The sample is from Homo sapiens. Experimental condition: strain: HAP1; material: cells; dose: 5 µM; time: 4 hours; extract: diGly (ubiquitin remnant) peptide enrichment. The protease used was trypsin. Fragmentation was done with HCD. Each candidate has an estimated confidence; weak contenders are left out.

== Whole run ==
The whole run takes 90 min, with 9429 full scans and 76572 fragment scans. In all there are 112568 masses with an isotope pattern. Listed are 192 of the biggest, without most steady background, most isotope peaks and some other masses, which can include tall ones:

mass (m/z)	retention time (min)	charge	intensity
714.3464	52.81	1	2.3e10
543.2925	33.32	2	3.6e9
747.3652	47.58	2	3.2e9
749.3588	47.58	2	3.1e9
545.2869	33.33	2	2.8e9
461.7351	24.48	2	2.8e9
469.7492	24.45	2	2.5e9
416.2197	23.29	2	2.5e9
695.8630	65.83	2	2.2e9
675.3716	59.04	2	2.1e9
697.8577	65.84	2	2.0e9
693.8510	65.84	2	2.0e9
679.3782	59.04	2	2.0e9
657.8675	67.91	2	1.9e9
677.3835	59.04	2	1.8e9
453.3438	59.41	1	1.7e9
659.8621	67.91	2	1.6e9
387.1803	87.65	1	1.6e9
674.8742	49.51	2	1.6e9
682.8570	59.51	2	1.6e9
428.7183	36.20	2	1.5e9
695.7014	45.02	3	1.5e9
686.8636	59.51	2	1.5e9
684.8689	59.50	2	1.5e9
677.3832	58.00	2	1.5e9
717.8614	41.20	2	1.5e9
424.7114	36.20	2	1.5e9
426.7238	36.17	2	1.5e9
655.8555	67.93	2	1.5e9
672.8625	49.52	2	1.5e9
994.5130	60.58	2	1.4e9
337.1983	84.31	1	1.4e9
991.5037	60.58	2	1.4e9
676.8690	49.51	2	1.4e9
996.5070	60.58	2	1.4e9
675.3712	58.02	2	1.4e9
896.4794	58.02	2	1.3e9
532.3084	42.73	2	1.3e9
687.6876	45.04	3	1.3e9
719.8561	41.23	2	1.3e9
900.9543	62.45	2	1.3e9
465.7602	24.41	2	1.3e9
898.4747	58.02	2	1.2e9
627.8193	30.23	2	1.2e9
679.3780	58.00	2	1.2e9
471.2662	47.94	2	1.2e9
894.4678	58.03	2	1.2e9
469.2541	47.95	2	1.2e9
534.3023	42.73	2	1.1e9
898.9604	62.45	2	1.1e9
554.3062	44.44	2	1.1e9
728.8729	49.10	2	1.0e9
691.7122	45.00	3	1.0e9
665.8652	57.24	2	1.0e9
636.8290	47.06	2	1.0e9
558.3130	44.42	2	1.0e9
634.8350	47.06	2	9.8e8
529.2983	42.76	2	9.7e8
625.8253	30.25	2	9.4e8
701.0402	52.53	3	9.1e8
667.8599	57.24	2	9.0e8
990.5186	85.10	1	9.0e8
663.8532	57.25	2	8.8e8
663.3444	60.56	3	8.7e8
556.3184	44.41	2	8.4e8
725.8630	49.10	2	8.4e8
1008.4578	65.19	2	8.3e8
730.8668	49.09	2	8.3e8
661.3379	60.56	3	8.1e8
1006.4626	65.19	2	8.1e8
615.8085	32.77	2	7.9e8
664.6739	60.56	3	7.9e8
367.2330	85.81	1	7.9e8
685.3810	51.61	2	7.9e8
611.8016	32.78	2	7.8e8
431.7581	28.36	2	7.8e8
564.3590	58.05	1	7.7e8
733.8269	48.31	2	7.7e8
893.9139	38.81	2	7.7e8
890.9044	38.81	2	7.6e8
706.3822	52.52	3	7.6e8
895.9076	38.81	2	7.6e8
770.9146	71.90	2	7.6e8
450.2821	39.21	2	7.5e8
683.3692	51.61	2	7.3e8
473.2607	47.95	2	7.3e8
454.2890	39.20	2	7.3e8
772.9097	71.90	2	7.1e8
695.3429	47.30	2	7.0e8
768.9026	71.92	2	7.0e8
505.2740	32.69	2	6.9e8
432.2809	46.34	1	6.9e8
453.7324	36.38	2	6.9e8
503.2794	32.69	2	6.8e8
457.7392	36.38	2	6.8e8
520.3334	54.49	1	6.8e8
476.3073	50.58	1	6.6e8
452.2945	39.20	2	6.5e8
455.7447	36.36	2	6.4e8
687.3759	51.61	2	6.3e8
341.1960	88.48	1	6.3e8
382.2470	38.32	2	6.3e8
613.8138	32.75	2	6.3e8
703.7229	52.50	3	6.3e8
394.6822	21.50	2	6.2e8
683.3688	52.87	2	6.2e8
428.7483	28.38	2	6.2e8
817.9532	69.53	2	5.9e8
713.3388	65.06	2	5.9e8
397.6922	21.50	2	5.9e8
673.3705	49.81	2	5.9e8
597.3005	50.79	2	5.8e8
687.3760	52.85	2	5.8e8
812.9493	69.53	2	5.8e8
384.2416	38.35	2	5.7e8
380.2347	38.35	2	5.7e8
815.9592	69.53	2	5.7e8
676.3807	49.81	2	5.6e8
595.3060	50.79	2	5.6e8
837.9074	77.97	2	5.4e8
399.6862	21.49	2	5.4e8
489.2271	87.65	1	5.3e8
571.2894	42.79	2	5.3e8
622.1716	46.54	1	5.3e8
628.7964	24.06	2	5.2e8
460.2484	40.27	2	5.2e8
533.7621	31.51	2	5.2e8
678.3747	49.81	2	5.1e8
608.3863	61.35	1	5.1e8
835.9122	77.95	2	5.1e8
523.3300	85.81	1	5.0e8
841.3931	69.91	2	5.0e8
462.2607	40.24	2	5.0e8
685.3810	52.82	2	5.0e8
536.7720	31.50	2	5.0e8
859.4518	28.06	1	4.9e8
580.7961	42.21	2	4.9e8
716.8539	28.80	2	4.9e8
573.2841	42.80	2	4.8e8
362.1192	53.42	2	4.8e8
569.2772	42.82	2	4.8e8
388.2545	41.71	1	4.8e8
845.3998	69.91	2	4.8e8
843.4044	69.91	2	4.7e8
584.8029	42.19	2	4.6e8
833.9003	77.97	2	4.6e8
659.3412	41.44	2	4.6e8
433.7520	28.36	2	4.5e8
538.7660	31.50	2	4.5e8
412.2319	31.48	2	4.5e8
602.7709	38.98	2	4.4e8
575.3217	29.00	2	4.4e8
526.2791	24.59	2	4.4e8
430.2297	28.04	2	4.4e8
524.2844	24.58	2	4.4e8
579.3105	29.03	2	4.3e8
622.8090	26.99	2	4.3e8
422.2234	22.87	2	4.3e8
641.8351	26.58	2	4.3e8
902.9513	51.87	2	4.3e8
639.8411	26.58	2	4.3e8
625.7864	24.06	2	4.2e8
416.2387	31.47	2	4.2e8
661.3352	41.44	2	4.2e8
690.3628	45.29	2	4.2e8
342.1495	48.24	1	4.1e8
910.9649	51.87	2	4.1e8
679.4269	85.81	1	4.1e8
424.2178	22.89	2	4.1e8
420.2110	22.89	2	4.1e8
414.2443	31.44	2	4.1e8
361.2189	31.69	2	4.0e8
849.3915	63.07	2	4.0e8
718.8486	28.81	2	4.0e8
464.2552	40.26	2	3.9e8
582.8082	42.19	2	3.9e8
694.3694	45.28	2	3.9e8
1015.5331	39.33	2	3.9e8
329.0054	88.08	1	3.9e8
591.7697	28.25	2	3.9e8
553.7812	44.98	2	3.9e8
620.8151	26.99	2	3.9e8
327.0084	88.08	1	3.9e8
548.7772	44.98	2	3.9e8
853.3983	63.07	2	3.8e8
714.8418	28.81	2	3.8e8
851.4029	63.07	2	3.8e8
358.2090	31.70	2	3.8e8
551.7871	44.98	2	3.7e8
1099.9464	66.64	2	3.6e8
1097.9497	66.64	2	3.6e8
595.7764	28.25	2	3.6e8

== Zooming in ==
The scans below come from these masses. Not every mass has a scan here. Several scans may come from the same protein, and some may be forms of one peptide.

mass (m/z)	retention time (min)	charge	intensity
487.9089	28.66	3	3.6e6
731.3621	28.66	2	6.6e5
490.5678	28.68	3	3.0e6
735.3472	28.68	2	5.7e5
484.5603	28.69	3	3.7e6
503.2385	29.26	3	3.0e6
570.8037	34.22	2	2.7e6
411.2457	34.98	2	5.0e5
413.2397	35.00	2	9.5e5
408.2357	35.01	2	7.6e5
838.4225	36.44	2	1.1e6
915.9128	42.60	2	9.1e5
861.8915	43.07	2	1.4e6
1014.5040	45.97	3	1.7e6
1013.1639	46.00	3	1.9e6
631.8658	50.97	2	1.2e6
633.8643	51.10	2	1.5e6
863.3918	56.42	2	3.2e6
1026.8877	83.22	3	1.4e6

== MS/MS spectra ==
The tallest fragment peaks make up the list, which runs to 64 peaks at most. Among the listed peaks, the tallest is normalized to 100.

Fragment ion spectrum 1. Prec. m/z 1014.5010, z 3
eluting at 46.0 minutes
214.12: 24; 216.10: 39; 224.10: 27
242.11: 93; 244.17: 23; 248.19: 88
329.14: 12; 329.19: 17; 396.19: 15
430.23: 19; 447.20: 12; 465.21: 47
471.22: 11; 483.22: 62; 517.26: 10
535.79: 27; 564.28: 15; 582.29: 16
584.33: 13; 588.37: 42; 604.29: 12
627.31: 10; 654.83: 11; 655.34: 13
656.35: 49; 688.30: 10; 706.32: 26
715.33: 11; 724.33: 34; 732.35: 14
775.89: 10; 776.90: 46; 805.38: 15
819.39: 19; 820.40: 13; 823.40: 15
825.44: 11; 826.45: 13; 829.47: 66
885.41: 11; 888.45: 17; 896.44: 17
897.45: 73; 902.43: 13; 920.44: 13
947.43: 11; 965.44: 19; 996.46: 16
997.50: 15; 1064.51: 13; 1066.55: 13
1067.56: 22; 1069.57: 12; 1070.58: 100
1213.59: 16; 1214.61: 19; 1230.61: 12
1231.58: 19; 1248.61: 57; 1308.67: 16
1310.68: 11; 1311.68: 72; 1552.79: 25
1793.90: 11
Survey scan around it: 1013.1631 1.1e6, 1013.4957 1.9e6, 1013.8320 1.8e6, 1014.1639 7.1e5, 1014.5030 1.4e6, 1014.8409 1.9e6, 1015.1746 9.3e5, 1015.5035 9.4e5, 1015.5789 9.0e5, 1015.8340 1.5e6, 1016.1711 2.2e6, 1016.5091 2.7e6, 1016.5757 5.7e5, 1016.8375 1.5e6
What each peak is:
248.19  y2
588.37  y6
829.47  y9
1070.58  y12
535.79  y12(2+)
1311.68  y15
656.35  y15(2+)
1552.79  y18
776.90  y18(2+)
1793.90  y21
897.45  y21(2+)
216.10  b2
430.23  b4
517.26  b5
732.35  b7
819.39  b8
920.44  b9
1248.61  b12
888.45  y21-18(2+)
627.31  b6-18
715.33  b7-17
1230.61  b12-18
1231.58  b12-17
224.10  int. PGS-18
242.11  int. PGS
329.14  int. SPGS
396.19  int. PGSPG
483.22  int. PGSPGS
Matches: {"TNLTSQSSTTNLPGSPGSPGSPGSPGSPGSVPK[Label:2H(4)]": "very likely, 90%"}
Protein: Serine/threonine-protein phosphatase 4 regulatory subunit 3A (PPP4R3A, Q6IN85)

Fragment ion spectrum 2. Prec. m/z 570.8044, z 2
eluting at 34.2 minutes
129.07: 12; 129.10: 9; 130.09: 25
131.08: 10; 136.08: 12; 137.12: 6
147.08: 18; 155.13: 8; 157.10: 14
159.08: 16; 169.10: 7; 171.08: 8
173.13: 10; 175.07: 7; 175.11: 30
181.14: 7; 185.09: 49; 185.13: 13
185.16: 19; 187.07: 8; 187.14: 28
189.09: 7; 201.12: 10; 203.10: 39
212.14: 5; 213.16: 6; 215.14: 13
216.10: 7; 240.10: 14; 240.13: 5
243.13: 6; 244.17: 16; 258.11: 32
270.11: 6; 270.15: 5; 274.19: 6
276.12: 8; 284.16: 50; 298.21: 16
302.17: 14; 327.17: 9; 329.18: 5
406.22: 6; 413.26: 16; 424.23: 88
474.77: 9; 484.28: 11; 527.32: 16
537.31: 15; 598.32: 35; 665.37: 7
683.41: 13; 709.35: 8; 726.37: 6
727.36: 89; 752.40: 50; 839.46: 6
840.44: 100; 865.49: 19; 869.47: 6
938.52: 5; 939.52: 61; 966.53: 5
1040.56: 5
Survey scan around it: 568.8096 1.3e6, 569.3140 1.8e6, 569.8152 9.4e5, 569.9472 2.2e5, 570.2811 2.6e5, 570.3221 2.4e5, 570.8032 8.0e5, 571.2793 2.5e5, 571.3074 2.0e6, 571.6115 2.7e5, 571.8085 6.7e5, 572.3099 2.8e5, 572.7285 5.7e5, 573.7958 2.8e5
What each peak is:
155.13  y1
270.15  y2
327.17  y3
424.23  y4
537.31  y5
665.37  y6
752.40  y7
865.49  y8
966.53  y9
175.07  b2
276.12  b3
137.12  y1-18
406.22  y4-18
474.77  y9-18(2+)
258.11  b3-18
147.08  a2
270.11  int. PGD
284.16  int. STL-18
302.17  int. STL
329.18  int. LSQ
Matches: {"SSTLSQLPGDK[Label:13C(6)15N(2)]": "near certain, 99%"}
Protein: C-Jun-amino-terminal kinase-interacting protein 4 (SPAG9, O60271)

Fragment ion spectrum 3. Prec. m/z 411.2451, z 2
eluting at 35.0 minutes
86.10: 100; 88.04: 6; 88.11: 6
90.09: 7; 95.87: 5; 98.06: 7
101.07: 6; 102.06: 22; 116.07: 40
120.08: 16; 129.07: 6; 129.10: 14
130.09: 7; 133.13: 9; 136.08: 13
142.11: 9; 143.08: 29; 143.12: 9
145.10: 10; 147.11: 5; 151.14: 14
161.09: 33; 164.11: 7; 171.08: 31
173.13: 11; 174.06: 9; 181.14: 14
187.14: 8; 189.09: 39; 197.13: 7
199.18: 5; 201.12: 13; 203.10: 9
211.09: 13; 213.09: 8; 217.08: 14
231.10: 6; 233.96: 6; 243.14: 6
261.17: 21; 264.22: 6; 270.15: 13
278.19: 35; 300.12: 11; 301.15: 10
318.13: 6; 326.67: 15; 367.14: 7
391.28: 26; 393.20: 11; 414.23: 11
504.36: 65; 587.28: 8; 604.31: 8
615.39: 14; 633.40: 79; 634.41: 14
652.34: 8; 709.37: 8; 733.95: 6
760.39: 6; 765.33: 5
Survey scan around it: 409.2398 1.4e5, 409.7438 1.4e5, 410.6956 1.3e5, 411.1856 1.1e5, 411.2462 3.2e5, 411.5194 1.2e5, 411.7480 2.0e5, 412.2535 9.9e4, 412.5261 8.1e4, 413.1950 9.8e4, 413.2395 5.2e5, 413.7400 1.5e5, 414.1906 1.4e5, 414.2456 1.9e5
What each peak is:
181.14  y1
278.19  y2
391.28  y3
504.36  y4
633.40  y5
189.09  b2
318.13  b3
164.11  y1-17
261.17  y2-17
615.39  y5-18
171.08  b2-18
300.12  b3-18
161.09  a2
203.10  int. TE-28
213.09  int. TE-18
231.10  int. TE
243.14  int. EL
86.10  imm L/I
102.06  imm E
Matches: {"STELIPR[Label:13C(6)]": "near certain, 99%"}
Protein: Protein O-GlcNAcase (OGA, O60502) (or a close relative)

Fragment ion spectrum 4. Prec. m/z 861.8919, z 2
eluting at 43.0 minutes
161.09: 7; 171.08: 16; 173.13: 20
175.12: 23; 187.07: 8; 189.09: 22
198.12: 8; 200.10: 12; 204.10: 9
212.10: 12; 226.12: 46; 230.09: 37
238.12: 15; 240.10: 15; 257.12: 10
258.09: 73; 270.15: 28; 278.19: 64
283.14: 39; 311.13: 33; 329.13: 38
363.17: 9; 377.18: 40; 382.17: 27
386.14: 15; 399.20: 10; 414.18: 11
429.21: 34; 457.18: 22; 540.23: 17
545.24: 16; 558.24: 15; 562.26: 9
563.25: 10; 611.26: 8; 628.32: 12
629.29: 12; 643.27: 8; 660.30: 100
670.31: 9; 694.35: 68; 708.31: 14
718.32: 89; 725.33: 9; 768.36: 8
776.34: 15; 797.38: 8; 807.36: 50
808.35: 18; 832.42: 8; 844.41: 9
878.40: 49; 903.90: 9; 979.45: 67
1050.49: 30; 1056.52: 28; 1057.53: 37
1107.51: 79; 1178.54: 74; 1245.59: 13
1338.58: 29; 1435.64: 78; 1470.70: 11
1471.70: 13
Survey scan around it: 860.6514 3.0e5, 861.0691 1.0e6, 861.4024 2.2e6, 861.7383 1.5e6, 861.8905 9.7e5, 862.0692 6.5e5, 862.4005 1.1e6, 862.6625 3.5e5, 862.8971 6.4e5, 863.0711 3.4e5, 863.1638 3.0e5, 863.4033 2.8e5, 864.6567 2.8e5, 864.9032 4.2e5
What each peak is: -
Matches: unknown
Some peaks fit a peptide that may have been co-isolated: QQAAYYAQTSPQGMPQHPPAPQGQ [z=3] - y2 204.10, b2 257.12, b4 399.20, y4 429.21, b5 562.26, y7 694.35, y10 1056.52

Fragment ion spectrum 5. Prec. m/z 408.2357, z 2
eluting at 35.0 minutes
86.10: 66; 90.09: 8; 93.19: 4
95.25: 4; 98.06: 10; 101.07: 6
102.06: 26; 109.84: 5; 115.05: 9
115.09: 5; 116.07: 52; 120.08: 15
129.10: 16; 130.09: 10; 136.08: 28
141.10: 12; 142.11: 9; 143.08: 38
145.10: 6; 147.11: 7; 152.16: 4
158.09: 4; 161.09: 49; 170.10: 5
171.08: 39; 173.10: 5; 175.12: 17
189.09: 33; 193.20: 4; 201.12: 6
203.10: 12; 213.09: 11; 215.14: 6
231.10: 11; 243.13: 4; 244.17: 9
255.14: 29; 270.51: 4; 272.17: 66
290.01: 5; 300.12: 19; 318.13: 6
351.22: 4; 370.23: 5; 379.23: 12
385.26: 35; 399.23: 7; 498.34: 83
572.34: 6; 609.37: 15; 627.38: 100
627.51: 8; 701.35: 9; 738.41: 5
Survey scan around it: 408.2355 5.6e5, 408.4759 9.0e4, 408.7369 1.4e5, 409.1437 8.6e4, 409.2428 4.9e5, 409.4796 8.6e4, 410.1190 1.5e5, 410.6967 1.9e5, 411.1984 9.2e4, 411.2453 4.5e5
Relative to scan 3, the neutral mass is about 6.02 Da lighter. Shared peaks include scan 3's b2 and b3. Moved by the same mass: that scan's y1 to 175.12, y2 to 272.17, y3 to 385.26, y4 to 498.34, y5 to 627.38.
What each peak is:
175.12  y1
272.17  y2
385.26  y3
498.34  y4
627.38  y5
189.09  b2
318.13  b3
158.09  y1-17
255.14  y2-17
609.37  y5-18
171.08  b2-18
300.12  b3-18
161.09  a2
399.23  parent-18(2+)
203.10  int. TE-28
213.09  int. TE-18
215.14  int. EL-28
231.10  int. TE
243.13  int. EL
86.10  imm L/I
102.06  imm E
Matches: {"STELIPR": "near certain, 99%"}
Protein: Protein O-GlcNAcase (OGA, O60502) (or a close relative)

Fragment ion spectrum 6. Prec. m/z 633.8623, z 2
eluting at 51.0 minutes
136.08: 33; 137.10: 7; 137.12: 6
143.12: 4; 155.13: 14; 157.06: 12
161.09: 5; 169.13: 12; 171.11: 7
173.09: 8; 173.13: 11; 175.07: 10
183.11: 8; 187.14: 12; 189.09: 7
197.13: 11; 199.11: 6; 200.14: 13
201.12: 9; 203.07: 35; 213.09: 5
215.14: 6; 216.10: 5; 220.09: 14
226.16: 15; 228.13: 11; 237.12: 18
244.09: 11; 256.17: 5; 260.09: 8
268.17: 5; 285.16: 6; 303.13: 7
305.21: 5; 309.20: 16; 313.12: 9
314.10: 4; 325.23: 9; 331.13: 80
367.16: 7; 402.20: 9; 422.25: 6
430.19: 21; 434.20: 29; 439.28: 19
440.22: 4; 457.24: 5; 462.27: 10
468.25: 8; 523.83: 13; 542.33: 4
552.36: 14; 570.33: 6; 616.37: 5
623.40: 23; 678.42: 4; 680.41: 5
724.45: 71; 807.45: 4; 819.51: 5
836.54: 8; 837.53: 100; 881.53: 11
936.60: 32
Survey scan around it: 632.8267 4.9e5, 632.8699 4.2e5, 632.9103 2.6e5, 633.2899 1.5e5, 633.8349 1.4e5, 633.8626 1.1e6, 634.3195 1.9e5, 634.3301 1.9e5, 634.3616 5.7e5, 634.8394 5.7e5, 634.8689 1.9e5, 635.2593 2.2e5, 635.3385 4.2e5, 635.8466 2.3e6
What each peak is:
155.13  y1
325.23  y3
439.28  y4
552.36  y5
623.40  y6
724.45  y7
837.53  y8
936.60  y9
203.07  b2
331.13  b3
430.19  b4
137.12  y1-18
422.25  y4-17
819.51  y8-18
523.83  y10-18(2+)
313.12  b3-18
314.10  b3-17
175.07  a2
303.13  a3
402.20  a4
143.12  int. GI-28
171.11  int. GI
173.09  int. TA
187.14  int. IT-28
197.13  int. IT-18
200.14  int. QV-28
215.14  int. IT
216.10  int. DQ-28
228.13  int. QV
244.09  int. DQ
285.16  int. ING
Matches: {"SDQVITAINGIK[Label:13C(6)15N(2)]": "near certain, 99%"}
Protein: Polyribonucleotide nucleotidyltransferase 1, mitochondrial (PNPT1, Q8TCS8)

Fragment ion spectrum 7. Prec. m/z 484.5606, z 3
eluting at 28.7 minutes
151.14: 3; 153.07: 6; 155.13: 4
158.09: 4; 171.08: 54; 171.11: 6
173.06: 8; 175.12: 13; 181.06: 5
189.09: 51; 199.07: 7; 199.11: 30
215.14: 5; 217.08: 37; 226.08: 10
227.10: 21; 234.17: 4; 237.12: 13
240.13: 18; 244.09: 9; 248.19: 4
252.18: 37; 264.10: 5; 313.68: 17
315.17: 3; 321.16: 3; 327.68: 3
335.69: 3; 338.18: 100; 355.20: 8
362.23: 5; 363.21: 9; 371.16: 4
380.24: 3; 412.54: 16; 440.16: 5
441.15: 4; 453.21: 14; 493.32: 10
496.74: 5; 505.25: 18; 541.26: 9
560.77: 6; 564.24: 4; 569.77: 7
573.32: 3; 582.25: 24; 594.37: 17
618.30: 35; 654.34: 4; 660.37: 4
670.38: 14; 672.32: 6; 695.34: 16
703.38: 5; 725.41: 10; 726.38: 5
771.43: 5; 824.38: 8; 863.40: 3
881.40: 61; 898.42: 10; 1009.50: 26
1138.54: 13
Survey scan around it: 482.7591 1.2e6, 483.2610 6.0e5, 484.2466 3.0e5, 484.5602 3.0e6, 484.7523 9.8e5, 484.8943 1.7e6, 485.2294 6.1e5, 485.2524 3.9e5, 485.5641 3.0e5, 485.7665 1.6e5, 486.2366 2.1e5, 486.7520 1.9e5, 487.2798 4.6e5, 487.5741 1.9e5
What each peak is:
175.12  y1
338.18  y2
453.21  y3
582.25  y4
695.34  y5
824.38  y6
881.40  y7
1009.50  y8
505.25  y8(2+)
1138.54  y9
569.77  y9(2+)
618.30  y10(2+)
412.54  y10(3+)
217.08  b2
158.09  y1-17
321.16  y2-17
564.24  y4-18
863.40  y7-18
496.74  y8-17(2+)
560.77  y9-18(2+)
199.07  b2-18
189.09  a2
199.11  int. PE-28
227.10  int. PE
315.17  int. EKG
355.20  int. PEK
541.26  int. PEKGE
654.34  int. PEKGEI
Matches: {"TDPEKGEIEDYR": "near certain, 99%"}
Protein: Polyribonucleotide nucleotidyltransferase 1, mitochondrial (PNPT1, Q8TCS8)

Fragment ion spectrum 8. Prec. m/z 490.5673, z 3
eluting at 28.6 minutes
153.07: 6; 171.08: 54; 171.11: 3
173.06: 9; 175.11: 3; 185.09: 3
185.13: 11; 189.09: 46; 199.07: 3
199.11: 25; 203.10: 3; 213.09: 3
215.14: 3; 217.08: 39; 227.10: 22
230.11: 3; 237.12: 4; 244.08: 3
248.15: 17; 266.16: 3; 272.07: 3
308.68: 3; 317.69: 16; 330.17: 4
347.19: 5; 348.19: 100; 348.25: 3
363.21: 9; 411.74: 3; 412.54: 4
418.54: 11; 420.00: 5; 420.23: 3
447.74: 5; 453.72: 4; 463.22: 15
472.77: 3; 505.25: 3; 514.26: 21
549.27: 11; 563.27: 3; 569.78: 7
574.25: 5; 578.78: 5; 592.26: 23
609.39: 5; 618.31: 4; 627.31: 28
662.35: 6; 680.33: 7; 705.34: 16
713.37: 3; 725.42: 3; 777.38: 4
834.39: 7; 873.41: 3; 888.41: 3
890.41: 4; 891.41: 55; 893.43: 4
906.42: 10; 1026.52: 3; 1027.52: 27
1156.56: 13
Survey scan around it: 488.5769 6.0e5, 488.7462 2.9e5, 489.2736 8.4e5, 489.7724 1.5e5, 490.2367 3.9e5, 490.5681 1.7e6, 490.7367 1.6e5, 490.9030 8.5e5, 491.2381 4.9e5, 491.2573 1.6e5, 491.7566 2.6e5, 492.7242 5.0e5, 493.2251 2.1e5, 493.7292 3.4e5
Relative to scan 7, this peptide measures about 18.02 Da heavier. The peaks in common include that scan's b2. Moved by the same mass, divided by the ion's charge: scan 7's y8 to 1027.52, y8(2+) to 514.26, y9 to 1156.56, y9(2+) to 578.78, y10(2+) to 627.31.
What each peak is:
185.13  y1
348.19  y2
463.22  y3
592.26  y4
705.34  y5
834.39  y6
891.41  y7
1027.52  y8
514.26  y8(2+)
1156.56  y9
578.78  y9(2+)
627.31  y10(2+)
418.54  y10(3+)
217.08  b2
574.25  y4-18
505.25  y8-18(2+)
569.78  y9-18(2+)
199.07  b2-18
189.09  a2
185.09  int. DP-28
199.11  int. PE-28
213.09  int. DP
227.10  int. PE
248.15  int. EK[Label:13C(6)15N(2)]-18
266.16  int. EK[Label:13C(6)15N(2)]
363.21  int. PEK[Label:13C(6)15N(2)]
420.23  int. PEK[Label:13C(6)15N(2)]G
549.27  int. PEK[Label:13C(6)15N(2)]GE
Matches: {"TDPEK[Label:13C(6)15N(2)]GEIEDYR[Label:13C(6)15N(4)]": "near certain, 99%"}
Protein: Polyribonucleotide nucleotidyltransferase 1, mitochondrial (PNPT1, Q8TCS8)

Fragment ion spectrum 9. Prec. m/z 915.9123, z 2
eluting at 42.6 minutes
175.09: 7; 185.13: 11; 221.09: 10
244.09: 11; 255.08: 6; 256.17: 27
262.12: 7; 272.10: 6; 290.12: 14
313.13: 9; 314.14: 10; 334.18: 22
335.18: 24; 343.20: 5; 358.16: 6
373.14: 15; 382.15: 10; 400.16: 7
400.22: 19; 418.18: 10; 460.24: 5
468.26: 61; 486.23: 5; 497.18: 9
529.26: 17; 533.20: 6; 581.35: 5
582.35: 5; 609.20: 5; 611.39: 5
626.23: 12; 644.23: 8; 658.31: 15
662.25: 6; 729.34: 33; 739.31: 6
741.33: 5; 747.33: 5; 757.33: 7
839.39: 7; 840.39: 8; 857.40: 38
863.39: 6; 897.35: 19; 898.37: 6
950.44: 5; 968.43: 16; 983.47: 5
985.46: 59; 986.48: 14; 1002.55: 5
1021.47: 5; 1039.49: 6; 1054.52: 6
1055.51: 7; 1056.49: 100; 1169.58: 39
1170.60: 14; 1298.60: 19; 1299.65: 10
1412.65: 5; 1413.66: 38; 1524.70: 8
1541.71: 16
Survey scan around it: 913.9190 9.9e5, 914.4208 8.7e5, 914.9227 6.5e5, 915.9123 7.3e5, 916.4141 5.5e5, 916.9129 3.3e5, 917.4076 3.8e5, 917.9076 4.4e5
What each peak is: -
Matches: unidentified

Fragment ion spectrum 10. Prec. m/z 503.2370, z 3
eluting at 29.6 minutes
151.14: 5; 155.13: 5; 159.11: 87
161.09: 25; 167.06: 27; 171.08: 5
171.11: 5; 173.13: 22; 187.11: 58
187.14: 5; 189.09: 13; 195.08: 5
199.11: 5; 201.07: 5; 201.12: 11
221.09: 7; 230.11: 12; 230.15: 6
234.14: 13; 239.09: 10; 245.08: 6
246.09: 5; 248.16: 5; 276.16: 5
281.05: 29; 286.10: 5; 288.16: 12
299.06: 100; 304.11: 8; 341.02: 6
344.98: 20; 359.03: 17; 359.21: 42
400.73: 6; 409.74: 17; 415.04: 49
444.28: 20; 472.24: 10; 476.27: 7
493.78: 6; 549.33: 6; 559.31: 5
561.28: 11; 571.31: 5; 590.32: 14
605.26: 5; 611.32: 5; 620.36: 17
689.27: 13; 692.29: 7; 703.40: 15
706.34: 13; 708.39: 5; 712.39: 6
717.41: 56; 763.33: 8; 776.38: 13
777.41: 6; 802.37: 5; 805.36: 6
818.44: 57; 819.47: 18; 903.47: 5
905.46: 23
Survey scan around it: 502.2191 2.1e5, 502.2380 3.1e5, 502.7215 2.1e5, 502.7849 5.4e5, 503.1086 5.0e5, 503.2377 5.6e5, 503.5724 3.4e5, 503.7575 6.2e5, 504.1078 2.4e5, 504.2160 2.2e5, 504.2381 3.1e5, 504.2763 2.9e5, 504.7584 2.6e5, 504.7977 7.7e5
What each peak is:
234.14  y2
444.28  y4
559.31  y5
706.34  y6
230.15  b2
230.11  b4(2+)
689.27  b6
802.37  b7
Matches: {"TKNDDDIM[Oxidation]DPISK": "very likely, 90%"}
Protein: Serine/threonine-protein phosphatase 4 regulatory subunit 3A (PPP4R3A, Q6IN85)
Further peaks fit a co-eluting peptide: TSDLNSLEK [z=2] - b2 189.09, y2 276.16, b3 304.11, y4 476.27, y5 590.32, y6 703.40, y8 905.46

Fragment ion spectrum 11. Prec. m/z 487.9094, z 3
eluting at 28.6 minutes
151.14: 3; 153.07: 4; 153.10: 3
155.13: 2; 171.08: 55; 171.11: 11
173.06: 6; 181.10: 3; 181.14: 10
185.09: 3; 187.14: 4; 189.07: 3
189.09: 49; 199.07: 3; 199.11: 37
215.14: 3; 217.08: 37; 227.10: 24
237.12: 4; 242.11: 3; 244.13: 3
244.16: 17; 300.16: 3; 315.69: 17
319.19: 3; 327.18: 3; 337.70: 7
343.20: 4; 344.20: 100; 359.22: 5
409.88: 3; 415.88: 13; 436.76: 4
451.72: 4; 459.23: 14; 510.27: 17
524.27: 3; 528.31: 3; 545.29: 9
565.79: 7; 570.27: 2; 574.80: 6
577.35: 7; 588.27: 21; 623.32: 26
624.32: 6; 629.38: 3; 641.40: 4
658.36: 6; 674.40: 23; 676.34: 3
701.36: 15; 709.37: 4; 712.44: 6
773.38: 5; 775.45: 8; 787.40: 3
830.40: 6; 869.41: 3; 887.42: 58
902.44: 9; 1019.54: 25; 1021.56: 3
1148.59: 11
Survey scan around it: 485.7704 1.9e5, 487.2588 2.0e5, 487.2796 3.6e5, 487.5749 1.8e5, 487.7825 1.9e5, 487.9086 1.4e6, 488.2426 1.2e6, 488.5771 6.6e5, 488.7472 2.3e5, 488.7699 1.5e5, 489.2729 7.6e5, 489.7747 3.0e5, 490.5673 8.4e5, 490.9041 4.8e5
Relative to scan 7, this peptide measures about 10.05 Da heavier. Shared peaks include scan 7's b2. Shifted by that mass, divided by the ion's charge: scan 7's y8 to 1019.54, y8(2+) to 510.27, y9 to 1148.59, y9(2+) to 574.80, y10(2+) to 623.32.
What each peak is:
181.14  y1
344.20  y2
459.23  y3
588.27  y4
701.36  y5
830.40  y6
887.42  y7
1019.54  y8
510.27  y8(2+)
1148.59  y9
574.80  y9(2+)
623.32  y10(2+)
415.88  y10(3+)
217.08  b2
327.18  y2-17
570.27  y4-18
869.41  y7-18
565.79  y9-18(2+)
199.07  b2-18
189.09  a2
199.11  int. PE-28
227.10  int. PE
300.16  int. GEI
319.19  int. EK[Label:2H(4)]G
359.22  int. PEK[Label:2H(4)]
545.29  int. PEK[Label:2H(4)]GE
Matches: {"TDPEK[Label:2H(4)]GEIEDYR[Label:13C(6)]": "near certain, 99%"}
Protein: Polyribonucleotide nucleotidyltransferase 1, mitochondrial (PNPT1, Q8TCS8)

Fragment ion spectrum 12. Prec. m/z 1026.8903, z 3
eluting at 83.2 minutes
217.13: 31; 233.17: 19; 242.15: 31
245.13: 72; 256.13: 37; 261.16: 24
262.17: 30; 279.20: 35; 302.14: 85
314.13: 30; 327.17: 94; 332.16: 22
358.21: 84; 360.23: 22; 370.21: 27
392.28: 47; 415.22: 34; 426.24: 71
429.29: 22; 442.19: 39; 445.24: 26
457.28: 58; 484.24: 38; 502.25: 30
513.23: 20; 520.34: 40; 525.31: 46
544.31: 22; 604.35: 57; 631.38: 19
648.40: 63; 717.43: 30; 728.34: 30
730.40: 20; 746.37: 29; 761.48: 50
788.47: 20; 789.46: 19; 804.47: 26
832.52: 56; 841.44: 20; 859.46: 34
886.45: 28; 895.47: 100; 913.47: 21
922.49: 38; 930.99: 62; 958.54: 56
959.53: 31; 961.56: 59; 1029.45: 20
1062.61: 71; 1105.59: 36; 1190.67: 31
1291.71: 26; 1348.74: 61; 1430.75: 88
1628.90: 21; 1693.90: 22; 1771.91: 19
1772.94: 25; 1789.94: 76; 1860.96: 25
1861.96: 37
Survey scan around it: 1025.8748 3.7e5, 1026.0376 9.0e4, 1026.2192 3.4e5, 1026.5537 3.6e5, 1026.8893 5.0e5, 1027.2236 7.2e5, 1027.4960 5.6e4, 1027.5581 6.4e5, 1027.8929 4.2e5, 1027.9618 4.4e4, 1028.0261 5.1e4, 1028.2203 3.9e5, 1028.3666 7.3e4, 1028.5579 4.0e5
What each peak is:
279.20  y2
392.28  y3
520.34  y4
648.40  y5
761.48  y6
832.52  y7
961.56  y8
1062.61  y9
1190.67  y10
1291.71  y11
1348.74  y12
1789.94  y16
895.47  y16(2+)
1860.96  y17
930.99  y17(2+)
302.14  b3
415.22  b4
502.25  b5
746.37  b7
859.46  b8
1105.59  b10
262.17  y2-17
730.40  y13-17(2+)
1771.91  y16-18
886.45  y16-18(2+)
484.24  b5-18
841.44  b8-18
217.13  int. PF-28
233.17  int. FI-28
242.15  int. LQ
245.13  int. PF
261.16  int. FI
314.13  int. PTD
358.21  int. PFI
360.23  int. FIV
370.21  int. LQQ
442.19  int. PTDQ
445.24  int. LSPF
457.28  int. PFIV
604.35  int. PFIVF
717.43  int. PFIVFI
1861.96  y17 isotope
Matches: {"TAELSPFIVFIAPTDQGTQTEALQQLQK[Label:2H(4)]": "very likely, 90%"}
Protein: 55 kDa erythrocyte membrane protein (MPP1, Q00013)

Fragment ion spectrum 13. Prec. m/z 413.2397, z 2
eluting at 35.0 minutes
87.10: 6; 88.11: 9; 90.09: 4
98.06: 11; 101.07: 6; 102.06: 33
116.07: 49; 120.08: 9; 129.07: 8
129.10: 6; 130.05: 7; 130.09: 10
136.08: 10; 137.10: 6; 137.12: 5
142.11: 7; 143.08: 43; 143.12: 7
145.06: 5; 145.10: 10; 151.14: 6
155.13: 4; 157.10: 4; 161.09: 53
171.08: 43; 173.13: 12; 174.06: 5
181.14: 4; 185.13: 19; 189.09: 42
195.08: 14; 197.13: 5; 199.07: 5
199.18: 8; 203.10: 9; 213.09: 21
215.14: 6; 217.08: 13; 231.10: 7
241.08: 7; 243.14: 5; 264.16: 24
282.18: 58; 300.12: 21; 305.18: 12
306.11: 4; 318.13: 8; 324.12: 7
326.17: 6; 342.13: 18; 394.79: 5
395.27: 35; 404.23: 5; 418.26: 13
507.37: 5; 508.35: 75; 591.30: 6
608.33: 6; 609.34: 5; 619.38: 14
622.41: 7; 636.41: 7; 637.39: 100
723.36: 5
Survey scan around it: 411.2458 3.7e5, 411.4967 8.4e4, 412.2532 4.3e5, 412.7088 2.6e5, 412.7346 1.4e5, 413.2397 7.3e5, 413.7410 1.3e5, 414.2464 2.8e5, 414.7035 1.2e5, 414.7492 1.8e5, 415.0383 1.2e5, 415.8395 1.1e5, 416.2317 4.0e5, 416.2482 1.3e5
Against scan 5, the neutral mass is about 10.01 Da heavier. Recurring here: that scan's b2 and b3. Shifted by that mass: that scan's y1 to 185.13, y2 to 282.18, y3 to 395.27, y4 to 508.35, y5 to 637.39.
What each peak is:
185.13  y1
282.18  y2
395.27  y3
508.35  y4
637.39  y5
189.09  b2
318.13  b3
619.38  y5-18
171.08  b2-18
300.12  b3-18
161.09  a2
404.23  parent-18(2+)
203.10  int. TE-28
213.09  int. TE-18
231.10  int. TE
102.06  imm E
Matches: {"STELIPR[Label:13C(6)15N(4)]": "near certain, 99%"}
Protein: Protein O-GlcNAcase (OGA, O60502) (or a close relative)

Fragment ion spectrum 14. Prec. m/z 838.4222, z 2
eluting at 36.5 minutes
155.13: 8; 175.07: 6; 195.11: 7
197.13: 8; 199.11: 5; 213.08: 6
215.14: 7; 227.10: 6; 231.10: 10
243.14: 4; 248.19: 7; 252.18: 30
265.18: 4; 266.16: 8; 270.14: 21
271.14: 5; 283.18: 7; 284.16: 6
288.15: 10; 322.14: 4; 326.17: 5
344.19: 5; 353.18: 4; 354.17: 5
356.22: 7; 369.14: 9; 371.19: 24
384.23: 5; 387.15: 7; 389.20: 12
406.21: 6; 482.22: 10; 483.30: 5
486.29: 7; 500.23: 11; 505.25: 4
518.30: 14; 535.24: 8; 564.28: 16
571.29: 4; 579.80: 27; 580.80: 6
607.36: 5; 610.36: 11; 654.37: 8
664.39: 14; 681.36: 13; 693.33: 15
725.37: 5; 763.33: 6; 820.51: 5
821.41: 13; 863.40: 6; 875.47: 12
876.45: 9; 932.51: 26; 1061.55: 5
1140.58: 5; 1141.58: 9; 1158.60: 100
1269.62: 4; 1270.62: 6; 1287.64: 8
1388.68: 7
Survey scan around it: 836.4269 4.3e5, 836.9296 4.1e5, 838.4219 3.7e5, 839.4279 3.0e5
What each peak is:
155.13  y1
283.18  y2
607.36  y5
664.39  y6
875.47  y8
932.51  y9
1061.55  y10
1158.60  y11
579.80  y11(2+)
1287.64  y12
1388.68  y13
175.07  b2
288.15  b3
389.20  b4
266.16  y2-17
1140.58  y11-18
1141.58  y11-17
571.29  y11-17(2+)
1269.62  y12-18
1270.62  y12-17
270.14  b3-18
371.19  b4-18
500.23  b5-18
197.13  int. IT-18
199.11  int. EP-28
213.08  int. TE-18
215.14  int. IT
227.10  int. EP
231.10  int. TE
Matches: {"SSITEPEGPNGPNIQK[Label:13C(6)15N(2)]": "near certain, 99%"}
Protein: Apoptosis-stimulating of p53 protein 2 (TP53BP2, Q13625)

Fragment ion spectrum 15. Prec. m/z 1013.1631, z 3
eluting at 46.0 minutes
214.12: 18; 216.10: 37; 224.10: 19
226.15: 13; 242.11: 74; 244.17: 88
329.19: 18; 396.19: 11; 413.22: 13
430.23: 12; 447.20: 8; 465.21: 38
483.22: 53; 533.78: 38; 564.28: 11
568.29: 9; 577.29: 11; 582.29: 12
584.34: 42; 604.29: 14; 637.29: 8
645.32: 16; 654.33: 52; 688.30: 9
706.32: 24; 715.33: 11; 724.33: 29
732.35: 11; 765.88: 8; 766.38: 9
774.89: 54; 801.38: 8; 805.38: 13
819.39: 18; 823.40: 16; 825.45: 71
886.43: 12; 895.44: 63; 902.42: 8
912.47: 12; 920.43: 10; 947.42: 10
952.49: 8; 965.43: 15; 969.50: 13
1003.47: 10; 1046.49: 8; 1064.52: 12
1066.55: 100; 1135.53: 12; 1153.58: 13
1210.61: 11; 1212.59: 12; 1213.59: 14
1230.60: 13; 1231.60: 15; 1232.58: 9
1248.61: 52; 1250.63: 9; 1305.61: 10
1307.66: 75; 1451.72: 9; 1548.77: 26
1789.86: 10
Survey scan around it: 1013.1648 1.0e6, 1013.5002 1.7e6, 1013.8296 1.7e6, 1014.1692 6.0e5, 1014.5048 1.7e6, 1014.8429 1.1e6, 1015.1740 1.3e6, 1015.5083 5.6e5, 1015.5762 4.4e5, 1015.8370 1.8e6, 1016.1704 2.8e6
Compared with scan 1, this peptide measures about 4.01 Da lighter. Recurring here: scan 1's b2, b4, b7, b8, b9 and b12. Moved by the same mass, divided by the ion's charge: scan 1's y6 to 584.34, y9 to 825.45, y12 to 1066.55, y12(2+) to 533.78, y15 to 1307.66.
What each peak is:
244.17  y2
584.34  y6
825.45  y9
413.22  y9(2+)
912.47  y10
969.50  y11
1066.55  y12
533.78  y12(2+)
1153.58  y13
577.29  y13(2+)
1210.61  y14
1307.66  y15
654.33  y15(2+)
1451.72  y17
1548.77  y18
774.89  y18(2+)
1789.86  y21
895.44  y21(2+)
216.10  b2
329.19  b3
430.23  b4
645.32  b6
732.35  b7
819.39  b8
920.43  b9
1135.53  b11
1248.61  b12
226.15  y2-18
952.49  y11-17
568.29  y13-18(2+)
765.88  y18-18(2+)
766.38  y18-17(2+)
886.43  y21-18(2+)
715.33  b7-17
801.38  b8-18
902.42  b9-18
1003.47  b10-18
1230.60  b12-18
1231.60  b12-17
224.10  int. PGS-18
242.11  int. PGS
396.19  int. PGSPG
483.22  int. PGSPGS
Matches: {"TNLTSQSSTTNLPGSPGSPGSPGSPGSPGSVPK": "near certain, 99%"}
Protein: Serine/threonine-protein phosphatase 4 regulatory subunit 3A (PPP4R3A, Q6IN85)

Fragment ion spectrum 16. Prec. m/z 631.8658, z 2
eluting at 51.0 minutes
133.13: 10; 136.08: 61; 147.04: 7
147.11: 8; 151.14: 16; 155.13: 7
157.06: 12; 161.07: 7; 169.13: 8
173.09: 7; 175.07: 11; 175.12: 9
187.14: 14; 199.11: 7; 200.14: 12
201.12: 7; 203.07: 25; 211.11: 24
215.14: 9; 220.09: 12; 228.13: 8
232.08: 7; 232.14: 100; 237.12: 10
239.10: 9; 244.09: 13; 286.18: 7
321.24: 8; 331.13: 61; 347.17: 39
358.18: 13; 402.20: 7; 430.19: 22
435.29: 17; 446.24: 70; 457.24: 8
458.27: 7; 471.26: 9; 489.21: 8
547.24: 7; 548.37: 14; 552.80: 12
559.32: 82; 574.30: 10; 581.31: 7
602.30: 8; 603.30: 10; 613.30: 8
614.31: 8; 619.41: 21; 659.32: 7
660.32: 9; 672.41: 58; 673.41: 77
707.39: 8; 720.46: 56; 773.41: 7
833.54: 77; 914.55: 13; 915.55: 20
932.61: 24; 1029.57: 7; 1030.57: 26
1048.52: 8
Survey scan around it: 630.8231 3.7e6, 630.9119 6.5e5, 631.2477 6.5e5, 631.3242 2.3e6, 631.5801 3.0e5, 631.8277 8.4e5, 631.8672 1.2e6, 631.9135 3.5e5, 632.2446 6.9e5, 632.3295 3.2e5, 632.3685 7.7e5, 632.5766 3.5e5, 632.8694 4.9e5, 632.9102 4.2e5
Against scan 6, the neutral mass is about 3.99 Da lighter. The peaks in common include that scan's b2, b3 and b4. Shifted by that mass: scan 6's y1 to 151.14, y3 to 321.24, y4 to 435.29, y5 to 548.37, y6 to 619.41.
What each peak is:
151.14  y1
321.24  y3
435.29  y4
548.37  y5
619.41  y6
720.46  y7
833.54  y8
932.61  y9
203.07  b2
331.13  b3
430.19  b4
133.13  y1-18
175.07  a2
402.20  a4
286.18  int. ITA
Matches: {"SDQVITAINGIK[Label:2H(4)]": "near certain, 99%"}
Protein: Polyribonucleotide nucleotidyltransferase 1, mitochondrial (PNPT1, Q8TCS8)

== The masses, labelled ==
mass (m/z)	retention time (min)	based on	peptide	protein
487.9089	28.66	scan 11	TDPEK[Label:2H(4)]GEIEDYR[Label:13C(6)]	PNPT1
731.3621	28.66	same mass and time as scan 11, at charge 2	TDPEK[Label:2H(4)]GEIEDYR[Label:13C(6)]	PNPT1
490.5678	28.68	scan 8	TDPEK[Label:13C(6)15N(2)]GEIEDYR[Label:13C(6)15N(4)]	PNPT1
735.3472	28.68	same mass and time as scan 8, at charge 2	TDPEK[Label:13C(6)15N(2)]GEIEDYR[Label:13C(6)15N(4)]	PNPT1
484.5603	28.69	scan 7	TDPEKGEIEDYR	PNPT1
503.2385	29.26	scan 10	TKNDDDIM[Oxidation]DPISK	PPP4R3A
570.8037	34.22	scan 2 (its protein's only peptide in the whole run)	SSTLSQLPGDK[Label:13C(6)15N(2)]	SPAG9 (rests on one peptide)
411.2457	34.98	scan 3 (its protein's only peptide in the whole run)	STELIPR[Label:13C(6)]	OGA (or a close relative) (rests on one peptide)
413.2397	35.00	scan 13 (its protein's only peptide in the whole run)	STELIPR[Label:13C(6)15N(4)]	OGA (or a close relative) (rests on one peptide)
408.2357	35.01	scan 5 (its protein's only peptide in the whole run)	STELIPR	OGA (or a close relative) (rests on one peptide)
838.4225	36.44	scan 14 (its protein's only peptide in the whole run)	SSITEPEGPNGPNIQK[Label:13C(6)15N(2)]	TP53BP2 (rests on one peptide)
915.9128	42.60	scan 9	unknown	-
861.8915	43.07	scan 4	unknown	-
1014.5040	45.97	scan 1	TNLTSQSSTTNLPGSPGSPGSPGSPGSPGSVPK[Label:2H(4)]	PPP4R3A
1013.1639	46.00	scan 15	TNLTSQSSTTNLPGSPGSPGSPGSPGSPGSVPK	PPP4R3A
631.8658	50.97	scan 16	SDQVITAINGIK[Label:2H(4)]	PNPT1
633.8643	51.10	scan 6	SDQVITAINGIK[Label:13C(6)15N(2)]	PNPT1
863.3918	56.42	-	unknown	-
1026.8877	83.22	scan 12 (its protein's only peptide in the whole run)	TAELSPFIVFIAPTDQGTQTEALQQLQK[Label:2H(4)]	MPP1 (rests on one peptide)

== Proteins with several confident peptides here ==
- Scans 1, 10 and 15: 2 peptides of Serine/threonine-protein phosphatase 4 regulatory subunit 3A (PPP4R3A, Q6IN85). These scans cover residues 703-715 and 754-786 of its 833 residues.
- Scans 6, 7, 8, 11 and 16: 2 peptides of Polyribonucleotide nucleotidyltransferase 1, mitochondrial (PNPT1, Q8TCS8). These scans cover residues 408-419 and 517-528 of its 783 residues.